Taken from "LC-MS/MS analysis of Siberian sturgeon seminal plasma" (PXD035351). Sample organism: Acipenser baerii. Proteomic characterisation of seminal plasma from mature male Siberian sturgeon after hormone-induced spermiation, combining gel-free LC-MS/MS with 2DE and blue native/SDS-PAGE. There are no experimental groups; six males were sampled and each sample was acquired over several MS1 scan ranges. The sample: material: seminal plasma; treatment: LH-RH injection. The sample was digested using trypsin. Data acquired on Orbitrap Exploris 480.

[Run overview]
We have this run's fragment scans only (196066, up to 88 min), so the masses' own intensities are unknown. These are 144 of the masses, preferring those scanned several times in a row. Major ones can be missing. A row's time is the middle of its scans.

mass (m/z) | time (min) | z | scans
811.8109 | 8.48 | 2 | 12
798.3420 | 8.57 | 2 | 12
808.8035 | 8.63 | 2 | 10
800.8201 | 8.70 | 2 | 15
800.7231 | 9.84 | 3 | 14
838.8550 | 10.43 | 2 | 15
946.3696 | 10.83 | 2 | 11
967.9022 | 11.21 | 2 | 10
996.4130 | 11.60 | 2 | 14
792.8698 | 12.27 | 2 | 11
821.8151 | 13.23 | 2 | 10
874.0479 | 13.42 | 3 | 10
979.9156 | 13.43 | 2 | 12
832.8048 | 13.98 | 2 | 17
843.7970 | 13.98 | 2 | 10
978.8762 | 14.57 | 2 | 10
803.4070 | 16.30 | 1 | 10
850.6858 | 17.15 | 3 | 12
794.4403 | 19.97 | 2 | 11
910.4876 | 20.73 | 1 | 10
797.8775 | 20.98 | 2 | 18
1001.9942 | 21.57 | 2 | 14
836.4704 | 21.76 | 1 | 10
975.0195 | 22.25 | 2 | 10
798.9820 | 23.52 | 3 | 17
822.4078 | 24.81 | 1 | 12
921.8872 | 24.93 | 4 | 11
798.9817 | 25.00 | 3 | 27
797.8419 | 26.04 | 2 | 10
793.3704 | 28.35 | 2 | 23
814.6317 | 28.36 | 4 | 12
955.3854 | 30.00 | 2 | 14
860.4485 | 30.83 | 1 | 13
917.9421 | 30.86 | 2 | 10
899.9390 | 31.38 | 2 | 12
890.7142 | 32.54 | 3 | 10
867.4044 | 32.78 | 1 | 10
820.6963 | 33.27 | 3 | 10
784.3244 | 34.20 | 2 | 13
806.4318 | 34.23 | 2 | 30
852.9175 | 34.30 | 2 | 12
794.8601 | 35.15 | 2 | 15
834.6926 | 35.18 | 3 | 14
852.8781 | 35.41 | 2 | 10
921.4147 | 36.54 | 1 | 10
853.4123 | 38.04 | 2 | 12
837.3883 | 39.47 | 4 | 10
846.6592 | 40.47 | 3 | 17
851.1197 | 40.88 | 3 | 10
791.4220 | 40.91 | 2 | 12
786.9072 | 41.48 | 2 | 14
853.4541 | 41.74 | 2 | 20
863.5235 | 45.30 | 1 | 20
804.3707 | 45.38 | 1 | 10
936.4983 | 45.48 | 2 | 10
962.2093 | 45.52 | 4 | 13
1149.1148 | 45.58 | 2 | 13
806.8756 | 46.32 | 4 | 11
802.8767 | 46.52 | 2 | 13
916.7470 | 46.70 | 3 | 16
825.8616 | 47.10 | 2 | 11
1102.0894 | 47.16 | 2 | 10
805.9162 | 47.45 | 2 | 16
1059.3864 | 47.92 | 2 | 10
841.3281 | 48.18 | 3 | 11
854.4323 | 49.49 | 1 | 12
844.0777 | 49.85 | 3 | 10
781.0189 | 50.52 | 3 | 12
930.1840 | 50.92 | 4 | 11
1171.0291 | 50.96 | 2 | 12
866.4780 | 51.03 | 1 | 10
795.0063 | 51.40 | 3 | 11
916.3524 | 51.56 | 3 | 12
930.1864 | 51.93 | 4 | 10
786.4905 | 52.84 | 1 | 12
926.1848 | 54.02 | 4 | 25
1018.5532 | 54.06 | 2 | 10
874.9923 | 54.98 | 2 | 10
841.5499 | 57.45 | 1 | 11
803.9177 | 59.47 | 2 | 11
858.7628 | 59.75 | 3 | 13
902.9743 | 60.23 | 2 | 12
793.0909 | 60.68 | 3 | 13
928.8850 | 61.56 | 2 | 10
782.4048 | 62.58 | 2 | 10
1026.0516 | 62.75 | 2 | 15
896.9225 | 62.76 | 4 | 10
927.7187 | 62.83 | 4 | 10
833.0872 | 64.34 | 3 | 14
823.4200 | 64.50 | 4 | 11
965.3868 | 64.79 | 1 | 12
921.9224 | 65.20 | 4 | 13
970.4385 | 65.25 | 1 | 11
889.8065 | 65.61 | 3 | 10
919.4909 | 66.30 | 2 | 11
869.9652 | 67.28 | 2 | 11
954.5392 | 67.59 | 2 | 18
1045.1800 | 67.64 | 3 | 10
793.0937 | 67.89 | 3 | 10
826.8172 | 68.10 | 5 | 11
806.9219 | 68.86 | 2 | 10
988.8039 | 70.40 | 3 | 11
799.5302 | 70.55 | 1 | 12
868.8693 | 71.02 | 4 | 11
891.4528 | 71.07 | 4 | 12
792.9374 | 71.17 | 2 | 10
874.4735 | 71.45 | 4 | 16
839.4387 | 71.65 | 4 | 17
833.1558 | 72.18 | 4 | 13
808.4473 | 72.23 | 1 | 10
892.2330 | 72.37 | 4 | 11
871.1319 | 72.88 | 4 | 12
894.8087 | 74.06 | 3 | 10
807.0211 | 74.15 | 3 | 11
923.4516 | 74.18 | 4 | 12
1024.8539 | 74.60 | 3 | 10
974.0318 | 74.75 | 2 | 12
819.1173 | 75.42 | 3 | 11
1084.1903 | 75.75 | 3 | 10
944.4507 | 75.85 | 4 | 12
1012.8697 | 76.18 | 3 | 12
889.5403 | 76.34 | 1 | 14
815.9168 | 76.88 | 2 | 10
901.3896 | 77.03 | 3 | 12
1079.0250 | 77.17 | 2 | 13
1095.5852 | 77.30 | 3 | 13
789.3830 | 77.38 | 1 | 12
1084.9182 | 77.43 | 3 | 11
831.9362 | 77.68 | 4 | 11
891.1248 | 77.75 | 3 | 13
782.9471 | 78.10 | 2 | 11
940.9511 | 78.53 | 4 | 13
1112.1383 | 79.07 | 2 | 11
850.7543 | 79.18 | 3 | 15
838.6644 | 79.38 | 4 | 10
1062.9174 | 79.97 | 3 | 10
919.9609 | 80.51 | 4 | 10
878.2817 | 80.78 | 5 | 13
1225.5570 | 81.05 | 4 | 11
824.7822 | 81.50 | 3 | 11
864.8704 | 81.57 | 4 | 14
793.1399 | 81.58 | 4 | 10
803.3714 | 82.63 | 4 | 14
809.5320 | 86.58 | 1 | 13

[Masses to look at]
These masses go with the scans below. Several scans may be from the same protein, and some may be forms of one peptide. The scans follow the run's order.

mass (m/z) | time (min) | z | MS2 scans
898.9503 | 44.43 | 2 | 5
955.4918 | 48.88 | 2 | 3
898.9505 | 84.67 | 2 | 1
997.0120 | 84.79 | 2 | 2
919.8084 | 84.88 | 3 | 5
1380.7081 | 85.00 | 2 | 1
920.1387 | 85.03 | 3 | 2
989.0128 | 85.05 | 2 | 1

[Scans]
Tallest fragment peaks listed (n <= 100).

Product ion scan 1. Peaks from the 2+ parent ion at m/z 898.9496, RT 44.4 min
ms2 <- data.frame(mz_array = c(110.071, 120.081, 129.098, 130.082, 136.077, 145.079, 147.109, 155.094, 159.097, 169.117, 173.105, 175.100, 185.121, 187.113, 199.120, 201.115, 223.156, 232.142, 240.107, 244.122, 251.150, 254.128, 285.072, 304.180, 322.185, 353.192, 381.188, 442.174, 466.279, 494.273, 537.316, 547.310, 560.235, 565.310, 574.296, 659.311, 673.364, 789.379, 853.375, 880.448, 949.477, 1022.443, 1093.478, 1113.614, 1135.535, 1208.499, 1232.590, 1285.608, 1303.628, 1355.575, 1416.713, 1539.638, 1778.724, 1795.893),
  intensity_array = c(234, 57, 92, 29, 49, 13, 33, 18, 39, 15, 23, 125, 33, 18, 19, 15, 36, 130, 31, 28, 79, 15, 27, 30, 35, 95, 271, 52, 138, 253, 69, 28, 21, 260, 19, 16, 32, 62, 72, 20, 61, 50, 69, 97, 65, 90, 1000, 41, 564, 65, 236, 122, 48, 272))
Matches: {"SGVHLAPGEFEVLNDGR": "almost certain, 99%"}
Source protein: Pantetheinase-like (VNN1, A0AAD8GAN6, Acipenser oxyrinchus)
Peak identities: immonium H at 110.071, immonium F at 120.081, int. HL-CO at 223.156, y2 at 232.142, int. HL at 251.150, int. HLA at 322.185, a4 at 353.192, b4 at 381.188, a5 at 466.279, b5 at 494.273, a6 at 537.316, int. PGEFE at 560.235, b6 at 565.310, y5 at 574.296, y6 at 673.364, y8 at 949.477, y10 at 1135.535, y11 at 1232.590, y12-H2O at 1285.608, y12 at 1303.628, y13 at 1416.713

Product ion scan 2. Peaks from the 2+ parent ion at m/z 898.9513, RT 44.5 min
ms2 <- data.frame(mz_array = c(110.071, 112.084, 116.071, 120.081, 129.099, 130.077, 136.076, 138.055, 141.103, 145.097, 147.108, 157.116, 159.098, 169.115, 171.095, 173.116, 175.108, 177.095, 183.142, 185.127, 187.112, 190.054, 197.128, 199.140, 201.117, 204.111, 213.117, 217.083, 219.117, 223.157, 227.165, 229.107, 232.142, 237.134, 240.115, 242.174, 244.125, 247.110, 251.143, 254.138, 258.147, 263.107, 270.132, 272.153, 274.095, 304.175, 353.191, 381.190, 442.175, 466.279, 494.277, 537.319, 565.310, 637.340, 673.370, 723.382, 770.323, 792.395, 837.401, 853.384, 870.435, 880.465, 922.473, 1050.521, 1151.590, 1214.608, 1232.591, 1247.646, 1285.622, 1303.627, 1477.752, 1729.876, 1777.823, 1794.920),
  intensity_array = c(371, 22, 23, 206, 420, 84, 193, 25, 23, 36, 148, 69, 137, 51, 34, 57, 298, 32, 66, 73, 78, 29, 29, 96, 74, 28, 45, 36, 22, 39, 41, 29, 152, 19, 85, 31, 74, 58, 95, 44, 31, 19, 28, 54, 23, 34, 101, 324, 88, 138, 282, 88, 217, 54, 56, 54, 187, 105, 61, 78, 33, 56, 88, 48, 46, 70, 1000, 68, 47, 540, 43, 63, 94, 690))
Same precursor as scan 1 and at about the same time. The peaks in common include scan 1's b4, b5, b6, y2, y6, y11 and y12.
Matches: {"SGVHLAPGEFEVLNDGR": "about even, 60%"}
Source protein: Pantetheinase-like (VNN1, A0AAD8GAN6, Acipenser oxyrinchus), if the peptide is right
Peak identities: immonium H at 110.071, immonium F at 120.081, y2 at 232.142, b3 at 244.125, b4 at 381.190, a5 at 466.279, b5 at 494.277, a6 at 537.319, b6 at 565.310, y6 at 673.370, y11 at 1232.591, y12-H2O at 1285.622, y12 at 1303.627

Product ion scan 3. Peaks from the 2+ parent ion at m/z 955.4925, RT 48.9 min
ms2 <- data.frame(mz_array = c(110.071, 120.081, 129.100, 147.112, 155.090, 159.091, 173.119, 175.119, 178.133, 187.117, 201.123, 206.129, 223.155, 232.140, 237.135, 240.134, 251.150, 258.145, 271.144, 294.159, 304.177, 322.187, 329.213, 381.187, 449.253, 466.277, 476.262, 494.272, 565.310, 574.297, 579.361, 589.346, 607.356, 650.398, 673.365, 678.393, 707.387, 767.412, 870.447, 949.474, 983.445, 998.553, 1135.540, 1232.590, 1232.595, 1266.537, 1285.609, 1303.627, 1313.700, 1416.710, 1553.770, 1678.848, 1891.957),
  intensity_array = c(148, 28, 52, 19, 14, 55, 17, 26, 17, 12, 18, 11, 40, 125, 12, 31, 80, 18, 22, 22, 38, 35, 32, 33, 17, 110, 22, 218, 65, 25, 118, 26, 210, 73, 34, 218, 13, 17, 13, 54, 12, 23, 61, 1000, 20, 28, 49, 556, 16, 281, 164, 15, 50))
Against scan 1, this peptide measures about 113.09 Da heavier. Shared peaks include scan 1's y2, y5, y6, y8, y10, y11, y12 and y13. Moved by the same mass: scan 1's b4 to 494.272 (b5 here), b5 to 607.356 (b6 here), b6 to 678.393 (b7 here).
Matches: {"LSGVHLAPGEFEVLNDGR": "almost certain, 99%"}
Source protein: Pantetheinase-like (VNN1, A0AAD8GAN6, Acipenser oxyrinchus)
Peak identities: immonium H at 110.071, immonium F at 120.081, y1 at 175.119, b2 at 201.123, int. HL-CO at 223.155, y2 at 232.140, int. VH at 237.135, b3-H2O at 240.134, int. HL at 251.150, b3 at 258.145, int. HLA at 322.187, int. SGVH at 381.187, a5 at 466.277, b5-H2O at 476.262, b5 at 494.272, y5 at 574.297, a6 at 579.361, b6-H2O at 589.346, b6 at 607.356, a7 at 650.398, y6 at 673.365, b7 at 678.393, y8 at 949.474, y10 at 1135.540, y11 at 1232.590, y12-H2O at 1285.609, y12 at 1303.627, y13 at 1416.710, y14 at 1553.770, b16 at 1678.848

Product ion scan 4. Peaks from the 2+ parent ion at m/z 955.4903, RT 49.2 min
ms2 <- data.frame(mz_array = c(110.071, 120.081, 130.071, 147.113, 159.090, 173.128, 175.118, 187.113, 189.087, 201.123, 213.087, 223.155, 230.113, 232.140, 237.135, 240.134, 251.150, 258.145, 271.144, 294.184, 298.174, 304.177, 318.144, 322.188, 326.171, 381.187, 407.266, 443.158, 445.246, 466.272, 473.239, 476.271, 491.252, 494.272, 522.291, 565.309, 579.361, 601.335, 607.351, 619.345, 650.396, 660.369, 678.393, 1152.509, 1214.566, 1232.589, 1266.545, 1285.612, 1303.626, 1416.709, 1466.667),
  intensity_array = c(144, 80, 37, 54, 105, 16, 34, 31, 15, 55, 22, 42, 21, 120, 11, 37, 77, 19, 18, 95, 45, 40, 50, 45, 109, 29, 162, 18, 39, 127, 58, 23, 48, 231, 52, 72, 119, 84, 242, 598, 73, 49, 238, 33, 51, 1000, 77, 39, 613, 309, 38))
The same precursor as scan 3 and at about the same time. Shared peaks include scan 3's b5, b6, b7, y1, y2, y11, y12 and y13.
Matches: {"LSGVHLAPGEFEVLNDGR": "highly likely, 90%"}
Source protein: Pantetheinase-like (VNN1, A0AAD8GAN6, Acipenser oxyrinchus)
Peak identities: immonium H at 110.071, immonium F at 120.081, a2 at 173.128, y1 at 175.118, b2 at 201.123, int. HL-CO at 223.155, y2 at 232.140, int. VH at 237.135, b3-H2O at 240.134, int. HL at 251.150, b3 at 258.145, int. HLA at 322.188, int. SGVH at 381.187, b5 at 494.272, a6 at 579.361, b6 at 607.351, a7 at 650.396, b7 at 678.393, y11 at 1232.589, y12-H2O at 1285.612, y12 at 1303.626, y13 at 1416.709

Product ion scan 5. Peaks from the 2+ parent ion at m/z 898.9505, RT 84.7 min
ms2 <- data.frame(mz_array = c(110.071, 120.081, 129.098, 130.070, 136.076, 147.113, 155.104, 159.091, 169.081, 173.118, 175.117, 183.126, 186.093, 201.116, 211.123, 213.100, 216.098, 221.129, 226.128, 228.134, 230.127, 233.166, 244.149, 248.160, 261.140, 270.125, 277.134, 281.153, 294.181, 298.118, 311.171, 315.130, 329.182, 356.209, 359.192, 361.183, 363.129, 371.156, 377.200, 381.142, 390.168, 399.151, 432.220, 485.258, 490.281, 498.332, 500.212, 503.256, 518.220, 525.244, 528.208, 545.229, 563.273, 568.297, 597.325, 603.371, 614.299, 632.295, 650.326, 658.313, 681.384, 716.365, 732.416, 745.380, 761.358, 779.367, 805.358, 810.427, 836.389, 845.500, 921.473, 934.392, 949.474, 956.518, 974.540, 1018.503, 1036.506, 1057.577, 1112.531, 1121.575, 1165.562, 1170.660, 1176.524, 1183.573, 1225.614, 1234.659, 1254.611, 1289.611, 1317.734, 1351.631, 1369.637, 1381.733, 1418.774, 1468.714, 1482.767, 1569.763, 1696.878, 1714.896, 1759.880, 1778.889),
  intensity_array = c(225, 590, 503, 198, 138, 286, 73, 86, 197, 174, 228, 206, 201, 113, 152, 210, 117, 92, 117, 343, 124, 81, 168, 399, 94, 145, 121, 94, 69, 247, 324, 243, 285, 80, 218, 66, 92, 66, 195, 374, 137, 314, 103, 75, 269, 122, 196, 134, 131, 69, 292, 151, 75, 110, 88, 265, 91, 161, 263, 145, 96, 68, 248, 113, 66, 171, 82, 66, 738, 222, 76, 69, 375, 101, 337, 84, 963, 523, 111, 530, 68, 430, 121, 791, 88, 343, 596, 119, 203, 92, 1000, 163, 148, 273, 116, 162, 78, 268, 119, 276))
Matches: {"QGETFIM[+15.9949]ELELLETK": "almost certain, 99%"}
Source protein: Alpha-2-HS-glycoprotein-like (AHSG, A0AAD8D2Z1, Acipenser oxyrinchus)
Peak identities: immonium F at 120.081, y1 at 147.113, y2 at 248.160, b3 at 315.130, y3-H2O at 359.192, y3 at 377.200, int. IM[+15.9949]E at 390.168, b4-NH3 at 399.151, int. ELEL at 485.258, y4 at 490.281, int. IM[+15.9949]EL at 503.256, b5-H2O at 545.229, y5 at 603.371, b6-H2O at 658.313, y6 at 732.416, b7-H2O at 805.358, y7 at 845.500, b8-H2O at 934.392, y8-H2O at 956.518, y8 at 974.540, y9-CH4SO at 1057.577, y9 at 1121.575, y10-CH4SO at 1170.660, b10-H2O at 1176.524, y10 at 1234.659, b11-H2O at 1289.611, y11-CH4SO at 1317.734, y11 at 1381.733, y12-CH4SO at 1418.774, y12 at 1482.767

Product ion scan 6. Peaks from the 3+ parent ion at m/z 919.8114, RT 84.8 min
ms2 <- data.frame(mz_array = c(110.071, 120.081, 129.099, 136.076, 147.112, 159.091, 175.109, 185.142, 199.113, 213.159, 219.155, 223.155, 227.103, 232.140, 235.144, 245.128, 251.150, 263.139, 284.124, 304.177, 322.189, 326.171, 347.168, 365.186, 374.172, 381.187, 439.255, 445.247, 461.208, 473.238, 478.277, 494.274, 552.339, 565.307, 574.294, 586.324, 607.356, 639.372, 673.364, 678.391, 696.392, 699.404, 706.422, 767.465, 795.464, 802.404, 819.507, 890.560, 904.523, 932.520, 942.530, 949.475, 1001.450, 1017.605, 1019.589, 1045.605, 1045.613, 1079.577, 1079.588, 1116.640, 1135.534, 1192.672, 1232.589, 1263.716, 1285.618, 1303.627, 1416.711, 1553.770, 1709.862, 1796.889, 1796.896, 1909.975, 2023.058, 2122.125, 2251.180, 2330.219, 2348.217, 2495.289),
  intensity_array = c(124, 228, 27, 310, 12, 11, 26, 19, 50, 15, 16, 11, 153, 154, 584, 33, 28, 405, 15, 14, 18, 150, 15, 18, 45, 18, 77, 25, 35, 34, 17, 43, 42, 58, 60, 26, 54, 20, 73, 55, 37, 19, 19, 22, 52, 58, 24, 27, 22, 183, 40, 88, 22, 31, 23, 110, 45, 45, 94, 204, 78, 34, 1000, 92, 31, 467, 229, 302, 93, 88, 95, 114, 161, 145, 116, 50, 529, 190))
Relative to scan 3, this peptide measures about 847.44 Da heavier. The peaks in common include that scan's y5, y6, y8, y10, y11, y12, y13 and y14.
Matches: {"YVFPEVLLSGVHLAPGEFEVLNDGR": "almost certain, 99%"}
Source protein: Pantetheinase-like (VNN1, A0AAD8GAN6, Acipenser oxyrinchus)
Peak identities: immonium H at 110.071, immonium F at 120.081, immonium Y at 136.076, int. VL at 213.159, int. HL-CO at 223.155, int. PE at 227.103, y2 at 232.140, a2 at 235.144, b2-H2O at 245.128, int. HL at 251.150, b2 at 263.139, int. PGE at 284.124, int. HLA at 322.189, int. PEV at 326.171, y3 at 347.168, int. FPE at 374.172, int. SGVH at 381.187, int. PEVL at 439.255, y4 at 461.208, int. VFPE at 473.238, int. PEVLL at 552.339, y5 at 574.294, int. PEVLLS at 639.372, y6 at 673.364, y7 at 802.404, y8 at 949.475, y10 at 1135.534, y11 at 1232.589, y12-H2O at 1285.618, y12 at 1303.627, y13 at 1416.711, y14 at 1553.770, y16 at 1709.862, y17 at 1796.896, y18 at 1909.975, y19 at 2023.058, y20 at 2122.125, y21 at 2251.180, y22-H2O at 2330.219, y22 at 2348.217, y23 at 2495.289

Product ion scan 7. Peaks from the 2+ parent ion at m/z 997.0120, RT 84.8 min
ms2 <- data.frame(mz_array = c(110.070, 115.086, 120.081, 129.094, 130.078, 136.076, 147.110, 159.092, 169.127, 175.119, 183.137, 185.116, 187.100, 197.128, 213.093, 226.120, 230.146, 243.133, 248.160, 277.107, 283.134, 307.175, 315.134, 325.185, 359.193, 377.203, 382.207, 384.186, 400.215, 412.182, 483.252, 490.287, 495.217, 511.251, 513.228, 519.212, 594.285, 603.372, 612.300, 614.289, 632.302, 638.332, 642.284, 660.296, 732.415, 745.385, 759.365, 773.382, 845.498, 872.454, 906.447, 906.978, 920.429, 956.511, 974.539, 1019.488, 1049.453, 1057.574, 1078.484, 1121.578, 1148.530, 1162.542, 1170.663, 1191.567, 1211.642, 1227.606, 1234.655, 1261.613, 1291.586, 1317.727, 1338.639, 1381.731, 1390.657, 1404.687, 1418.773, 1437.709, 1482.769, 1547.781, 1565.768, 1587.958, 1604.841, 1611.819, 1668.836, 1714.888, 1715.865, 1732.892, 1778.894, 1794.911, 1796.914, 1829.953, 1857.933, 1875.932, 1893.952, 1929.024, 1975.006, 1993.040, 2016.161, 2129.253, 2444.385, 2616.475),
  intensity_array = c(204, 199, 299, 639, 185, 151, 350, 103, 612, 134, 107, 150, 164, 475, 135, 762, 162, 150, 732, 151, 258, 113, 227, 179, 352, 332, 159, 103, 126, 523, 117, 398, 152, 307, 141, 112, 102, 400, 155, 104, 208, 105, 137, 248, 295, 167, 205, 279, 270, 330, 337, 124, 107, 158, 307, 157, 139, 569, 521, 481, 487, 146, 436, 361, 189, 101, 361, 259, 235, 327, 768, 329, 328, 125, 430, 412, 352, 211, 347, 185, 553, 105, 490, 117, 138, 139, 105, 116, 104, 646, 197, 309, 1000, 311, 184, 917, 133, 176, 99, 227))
Relative to scan 5, this peptide measures about 196.12 Da heavier. The peaks in common include that scan's y5, y6, y7, y8, y9, y10, y11 and y12. Moved by the same mass: that scan's b3 to 511.251 (b5 here).
Matches: {"VPQGETFIM[+15.9949]ELELLETK": "almost certain, 99%"}
Source protein: Alpha-2-HS-glycoprotein-like (AHSG, A0AAD8D2Z1, Acipenser oxyrinchus)
Peak identities: immonium F at 120.081, y1 at 147.110, b2 at 197.128, y2-H2O at 230.146, y2 at 248.160, b3-H2O at 307.175, b3 at 325.185, y3-H2O at 359.193, y3 at 377.203, b4 at 382.207, int. PQGE at 412.182, a5 at 483.252, y4 at 490.287, b5 at 511.251, int. PQGET at 513.228, int. M[+15.9949]ELE at 519.212, b6-H2O at 594.285, y5 at 603.372, b6 at 612.300, int. PQGETF at 660.296, y6 at 732.415, b7 at 759.365, y7 at 845.498, b8 at 872.454, y8 at 974.539, b9 at 1019.488, y9-CH4SO at 1057.574, y9 at 1121.578, b10 at 1148.530, y10-CH4SO at 1170.663, y10 at 1234.655, b11 at 1261.613, y11-CH4SO at 1317.727, y11 at 1381.731, b12 at 1390.657, y12-CH4SO at 1418.773, y12 at 1482.769, y14-CH4SO at 1604.841, y13 at 1611.819, y14 at 1668.836, y15-CH4SO at 1732.892, y15-H2O at 1778.894, y15 at 1796.914, y16-CH4SO at 1829.953, y16-H2O at 1875.932, y16 at 1893.952

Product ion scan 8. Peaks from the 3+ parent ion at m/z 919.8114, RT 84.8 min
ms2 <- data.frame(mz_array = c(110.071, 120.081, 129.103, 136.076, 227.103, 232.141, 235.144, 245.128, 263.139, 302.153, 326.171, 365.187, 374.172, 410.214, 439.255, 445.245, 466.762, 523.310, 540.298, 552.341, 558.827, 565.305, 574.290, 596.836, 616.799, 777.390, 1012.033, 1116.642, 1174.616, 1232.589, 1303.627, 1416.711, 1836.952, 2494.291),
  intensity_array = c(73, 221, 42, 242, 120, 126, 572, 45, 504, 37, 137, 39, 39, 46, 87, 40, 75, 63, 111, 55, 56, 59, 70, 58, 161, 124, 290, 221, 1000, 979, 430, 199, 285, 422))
The same precursor as scan 6 and at about the same time. Recurring here: that scan's b2, y2, y5, y11, y12 and y13.
Matches: {"YVFPEVLLSGVHLAPGEFEVLNDGR": "highly likely, 90%"}
Source protein: Pantetheinase-like (VNN1, A0AAD8GAN6, Acipenser oxyrinchus)
Peak identities: immonium H at 110.071, immonium F at 120.081, immonium Y at 136.076, int. PE at 227.103, y2 at 232.141, a2 at 235.144, b2-H2O at 245.128, b2 at 263.139, int. PEV at 326.171, int. FPE at 374.172, int. PEVL at 439.255, int. PEVLL at 552.341, y5 at 574.290, y11(2+) at 616.799, y14(2+) at 777.390, y19(2+) at 1012.033, y22(2+) at 1174.616, y11 at 1232.589, y12 at 1303.627, y13 at 1416.711

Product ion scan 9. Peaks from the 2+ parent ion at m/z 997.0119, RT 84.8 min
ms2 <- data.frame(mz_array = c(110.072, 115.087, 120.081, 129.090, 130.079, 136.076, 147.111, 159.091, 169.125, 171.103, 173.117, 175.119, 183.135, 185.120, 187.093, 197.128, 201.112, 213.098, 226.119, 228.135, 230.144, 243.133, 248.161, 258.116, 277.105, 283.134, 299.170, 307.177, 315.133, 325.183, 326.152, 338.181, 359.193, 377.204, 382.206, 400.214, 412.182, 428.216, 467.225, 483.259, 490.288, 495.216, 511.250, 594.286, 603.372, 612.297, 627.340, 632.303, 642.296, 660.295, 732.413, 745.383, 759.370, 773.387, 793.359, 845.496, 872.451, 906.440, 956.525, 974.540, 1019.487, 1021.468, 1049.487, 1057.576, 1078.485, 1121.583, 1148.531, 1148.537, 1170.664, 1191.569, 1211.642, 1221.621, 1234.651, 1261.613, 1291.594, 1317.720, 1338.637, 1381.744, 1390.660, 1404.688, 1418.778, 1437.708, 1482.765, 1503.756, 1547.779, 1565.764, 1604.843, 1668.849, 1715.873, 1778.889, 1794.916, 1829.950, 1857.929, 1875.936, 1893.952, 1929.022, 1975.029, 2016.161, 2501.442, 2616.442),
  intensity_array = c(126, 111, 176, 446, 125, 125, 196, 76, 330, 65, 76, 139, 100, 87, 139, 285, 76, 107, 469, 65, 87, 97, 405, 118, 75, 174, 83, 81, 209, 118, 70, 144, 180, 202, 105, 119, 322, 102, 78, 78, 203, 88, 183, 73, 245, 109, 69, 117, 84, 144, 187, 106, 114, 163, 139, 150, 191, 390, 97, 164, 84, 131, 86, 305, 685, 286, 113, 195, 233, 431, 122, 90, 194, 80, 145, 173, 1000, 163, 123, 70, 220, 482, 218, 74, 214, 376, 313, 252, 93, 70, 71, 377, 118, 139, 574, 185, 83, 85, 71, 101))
The same precursor as scan 7 and at about the same time. Shared peaks include that scan's y7, y8, y9, y10, y11, y12, y14 and y16.
Matches: {"VPQGETFIM[+15.9949]ELELLETK": "almost certain, 99%"}
Source protein: Alpha-2-HS-glycoprotein-like (AHSG, A0AAD8D2Z1, Acipenser oxyrinchus)
Peak identities: immonium F at 120.081, y1 at 147.111, b2 at 197.128, y2 at 248.161, b3-H2O at 307.177, b3 at 325.183, y3-H2O at 359.193, y3 at 377.204, b4 at 382.206, int. PQGE at 412.182, a5 at 483.259, y4 at 490.288, b5 at 511.250, b6-H2O at 594.286, y5 at 603.372, b6 at 612.297, int. PQGETF at 660.295, y6 at 732.413, b7 at 759.370, y7 at 845.496, b8 at 872.451, y8-H2O at 956.525, y8 at 974.540, b9 at 1019.487, y9-CH4SO at 1057.576, y9 at 1121.583, b10 at 1148.531, y10-CH4SO at 1170.664, y10 at 1234.651, b11 at 1261.613, y11 at 1381.744, b12 at 1390.660, y12-CH4SO at 1418.778, y12 at 1482.765, b13 at 1503.756, y14-CH4SO at 1604.843, y14 at 1668.849, y15-H2O at 1778.889, y16-CH4SO at 1829.950, y16-H2O at 1875.936, y16 at 1893.952

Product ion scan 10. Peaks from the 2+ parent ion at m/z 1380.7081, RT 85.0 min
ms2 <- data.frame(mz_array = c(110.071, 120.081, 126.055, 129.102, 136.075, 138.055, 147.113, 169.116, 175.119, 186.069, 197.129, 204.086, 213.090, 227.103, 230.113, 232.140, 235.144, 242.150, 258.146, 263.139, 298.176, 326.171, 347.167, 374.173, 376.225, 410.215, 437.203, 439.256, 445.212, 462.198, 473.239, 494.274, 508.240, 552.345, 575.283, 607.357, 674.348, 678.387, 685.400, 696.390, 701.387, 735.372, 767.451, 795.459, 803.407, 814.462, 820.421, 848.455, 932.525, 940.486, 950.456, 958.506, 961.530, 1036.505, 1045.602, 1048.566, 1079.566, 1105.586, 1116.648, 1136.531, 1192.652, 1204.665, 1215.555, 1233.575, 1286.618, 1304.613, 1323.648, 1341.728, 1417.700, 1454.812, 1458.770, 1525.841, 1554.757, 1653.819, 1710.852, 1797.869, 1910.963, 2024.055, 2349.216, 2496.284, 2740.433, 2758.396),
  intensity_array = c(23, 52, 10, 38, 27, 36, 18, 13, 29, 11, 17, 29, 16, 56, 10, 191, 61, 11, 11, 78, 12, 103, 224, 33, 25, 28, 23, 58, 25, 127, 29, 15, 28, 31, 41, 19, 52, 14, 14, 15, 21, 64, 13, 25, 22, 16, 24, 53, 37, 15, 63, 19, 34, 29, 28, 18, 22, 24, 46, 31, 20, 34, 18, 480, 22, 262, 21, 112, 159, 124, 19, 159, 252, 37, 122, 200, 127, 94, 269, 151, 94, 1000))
Matches: {"YVFPEVLLSGVHLAPGEFEVLN[+0.9840]DGR as its M+2 isotope": "highly likely, 90%"}
Source protein: Pantetheinase-like (VNN1, A0AAD8GAN6, Acipenser oxyrinchus)
Peak identities: immonium H at 110.071, immonium F at 120.081, immonium Y at 136.075, y1 at 175.119, int. PE at 227.103, y2 at 232.140, a2 at 235.144, int. LSG at 258.146, b2 at 263.139, int. PEV at 326.171, y3 at 347.167, int. FPE at 374.173, int. PEVL at 439.256, y4 at 462.198, int. VFPE at 473.239, y5 at 575.283, y6 at 674.348, b6 at 735.372, b7 at 848.455, y8 at 950.456, b8 at 961.530, b9 at 1048.566, b10 at 1105.586, y10 at 1136.531, b11 at 1204.665, y11-H2O at 1215.555, y11 at 1233.575, y12-H2O at 1286.618, y12 at 1304.613, b12 at 1341.728, y13 at 1417.700, b13 at 1454.812, b14 at 1525.841, y14 at 1554.757, y15 at 1653.819, y16 at 1710.852, y17 at 1797.869, y18 at 1910.963, y19 at 2024.055, y22 at 2349.216, y23 at 2496.284, prec at 2758.396

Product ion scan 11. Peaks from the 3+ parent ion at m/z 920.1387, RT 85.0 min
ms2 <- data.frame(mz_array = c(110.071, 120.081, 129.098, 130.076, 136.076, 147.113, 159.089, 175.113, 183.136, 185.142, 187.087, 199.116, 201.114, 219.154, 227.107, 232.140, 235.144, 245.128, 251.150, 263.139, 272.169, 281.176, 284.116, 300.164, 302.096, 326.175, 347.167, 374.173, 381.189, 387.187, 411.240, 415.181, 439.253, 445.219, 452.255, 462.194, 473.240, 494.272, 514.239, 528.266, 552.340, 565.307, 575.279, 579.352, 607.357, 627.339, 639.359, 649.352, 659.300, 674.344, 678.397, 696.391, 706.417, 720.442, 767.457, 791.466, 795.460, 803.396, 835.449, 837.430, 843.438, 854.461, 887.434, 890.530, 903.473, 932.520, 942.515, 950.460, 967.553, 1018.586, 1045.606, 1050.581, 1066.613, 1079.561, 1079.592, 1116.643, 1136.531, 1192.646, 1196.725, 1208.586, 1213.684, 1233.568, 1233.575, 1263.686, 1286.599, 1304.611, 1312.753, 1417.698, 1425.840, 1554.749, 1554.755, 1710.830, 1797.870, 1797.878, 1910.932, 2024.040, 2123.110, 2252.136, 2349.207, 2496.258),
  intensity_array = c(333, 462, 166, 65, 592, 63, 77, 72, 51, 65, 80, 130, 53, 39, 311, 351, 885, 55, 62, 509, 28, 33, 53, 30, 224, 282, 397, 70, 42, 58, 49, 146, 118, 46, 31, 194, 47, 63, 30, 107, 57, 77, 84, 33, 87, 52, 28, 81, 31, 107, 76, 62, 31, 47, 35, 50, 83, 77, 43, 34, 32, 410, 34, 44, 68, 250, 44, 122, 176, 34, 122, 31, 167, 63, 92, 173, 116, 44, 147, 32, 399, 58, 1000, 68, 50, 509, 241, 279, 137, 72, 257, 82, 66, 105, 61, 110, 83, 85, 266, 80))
Relative to scan 6, this peptide measures about 0.98 Da heavier. Shared peaks include that scan's b2, y2 and y3. Shifted by that mass: that scan's y4 to 462.194, y5 to 575.279, y6 to 674.344, y7 to 803.396, y8 to 950.460.
Matches: {"YVFPEVLLSGVHLAPGEFEVLN[+0.9840]DGR": "almost certain, 99%"}
Source protein: Pantetheinase-like (VNN1, A0AAD8GAN6, Acipenser oxyrinchus)
Peak identities: immonium H at 110.071, immonium F at 120.081, immonium Y at 136.076, y2 at 232.140, a2 at 235.144, b2-H2O at 245.128, int. HL at 251.150, b2 at 263.139, y3 at 347.167, int. FPE at 374.173, int. SGVH at 381.189, int. PEVL at 439.253, y4 at 462.194, int. VFPE at 473.240, int. PEVLL at 552.340, y5 at 575.279, int. PGEFEV at 659.300, y6 at 674.344, y7 at 803.396, y8 at 950.460, y10 at 1136.531, y11 at 1233.575, y12-H2O at 1286.599, y12 at 1304.611, y13 at 1417.698, y14 at 1554.755, y16 at 1710.830, y17 at 1797.878, y19 at 2024.040, y20 at 2123.110, y21 at 2252.136, y22 at 2349.207, y23 at 2496.258

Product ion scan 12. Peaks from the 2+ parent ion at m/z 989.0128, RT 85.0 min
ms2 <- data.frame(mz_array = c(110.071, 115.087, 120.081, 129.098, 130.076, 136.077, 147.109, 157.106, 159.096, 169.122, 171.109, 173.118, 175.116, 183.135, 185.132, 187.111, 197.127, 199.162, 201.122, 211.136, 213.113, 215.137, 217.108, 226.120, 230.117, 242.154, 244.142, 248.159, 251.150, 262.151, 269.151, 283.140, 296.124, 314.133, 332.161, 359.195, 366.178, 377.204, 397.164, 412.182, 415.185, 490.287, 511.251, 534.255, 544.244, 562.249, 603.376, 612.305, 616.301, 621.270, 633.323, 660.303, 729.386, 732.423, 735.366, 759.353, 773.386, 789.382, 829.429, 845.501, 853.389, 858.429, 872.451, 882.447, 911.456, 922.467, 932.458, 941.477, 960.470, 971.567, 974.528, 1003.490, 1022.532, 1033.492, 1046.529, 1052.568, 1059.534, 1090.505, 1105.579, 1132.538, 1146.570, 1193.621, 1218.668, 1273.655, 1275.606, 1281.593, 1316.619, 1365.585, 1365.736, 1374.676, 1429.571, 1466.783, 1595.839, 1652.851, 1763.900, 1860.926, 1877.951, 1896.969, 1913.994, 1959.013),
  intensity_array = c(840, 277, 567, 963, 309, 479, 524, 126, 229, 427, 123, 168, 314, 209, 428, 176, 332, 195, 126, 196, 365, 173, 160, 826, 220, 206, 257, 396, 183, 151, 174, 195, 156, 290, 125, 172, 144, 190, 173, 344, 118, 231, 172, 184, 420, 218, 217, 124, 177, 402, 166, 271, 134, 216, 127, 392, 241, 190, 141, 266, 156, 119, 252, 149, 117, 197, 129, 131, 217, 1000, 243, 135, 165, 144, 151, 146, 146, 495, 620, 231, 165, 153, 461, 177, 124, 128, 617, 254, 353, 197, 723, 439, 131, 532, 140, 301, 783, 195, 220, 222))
Against scan 9, this peptide measures about 16.00 Da lighter. The peaks in common include that scan's b8, y2, y3, y4, y5, y6, y7 and y8. Shifted by that mass: that scan's b9 to 1003.490, b10 to 1132.538, b12 to 1374.676, y9 to 1105.579, y10 to 1218.668.
Matches: {"VPQGETFIMELELLETK": "almost certain, 99%"}
Source protein: Alpha-2-HS-glycoprotein-like (AHSG, A0AAD8D2Z1, Acipenser oxyrinchus)
Peak identities: immonium F at 120.081, b2 at 197.127, y2 at 248.159, int. PQG at 283.140, y3-H2O at 359.195, y3 at 377.204, int. PQGE at 412.182, y4 at 490.287, b5 at 511.251, y5 at 603.376, b6 at 612.305, int. PQGETF at 660.303, y6 at 732.423, y7 at 845.501, b8 at 872.451, y15-NH3(2+) at 882.447, y8 at 974.528, b9 at 1003.490, y9 at 1105.579, b10 at 1132.538, y10 at 1218.668, y11 at 1365.736, b12 at 1374.676, y12 at 1466.783, y13 at 1595.839, y14 at 1652.851, y15-NH3 at 1763.900, y16-NH3 at 1860.926, y16 at 1877.951

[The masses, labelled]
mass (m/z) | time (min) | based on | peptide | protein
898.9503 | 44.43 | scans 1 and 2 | SGVHLAPGEFEVLNDGR | VNN1
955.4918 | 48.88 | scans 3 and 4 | LSGVHLAPGEFEVLNDGR | VNN1
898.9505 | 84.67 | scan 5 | QGETFIM[+15.9949]ELELLETK | AHSG
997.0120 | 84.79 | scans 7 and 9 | VPQGETFIM[+15.9949]ELELLETK | AHSG
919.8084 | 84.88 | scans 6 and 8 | YVFPEVLLSGVHLAPGEFEVLNDGR | VNN1
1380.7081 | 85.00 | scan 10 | YVFPEVLLSGVHLAPGEFEVLN[+0.9840]DGR as its M+2 isotope | VNN1
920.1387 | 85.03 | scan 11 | YVFPEVLLSGVHLAPGEFEVLN[+0.9840]DGR | VNN1
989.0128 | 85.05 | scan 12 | VPQGETFIMELELLETK | AHSG

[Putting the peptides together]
- Scans 1, 3, 4, 6, 8, 10 and 11: 3 peptides of Pantetheinase-like (VNN1, A0AAD8GAN6, Acipenser oxyrinchus). These scans cover residues 450-474 of its 505 residues. Scan 2 may belong here too.
- Scans 5, 7, 9 and 12: 2 peptides of Alpha-2-HS-glycoprotein-like (AHSG, A0AAD8D2Z1, Acipenser oxyrinchus). These scans cover residues 71-87 of its 405 residues.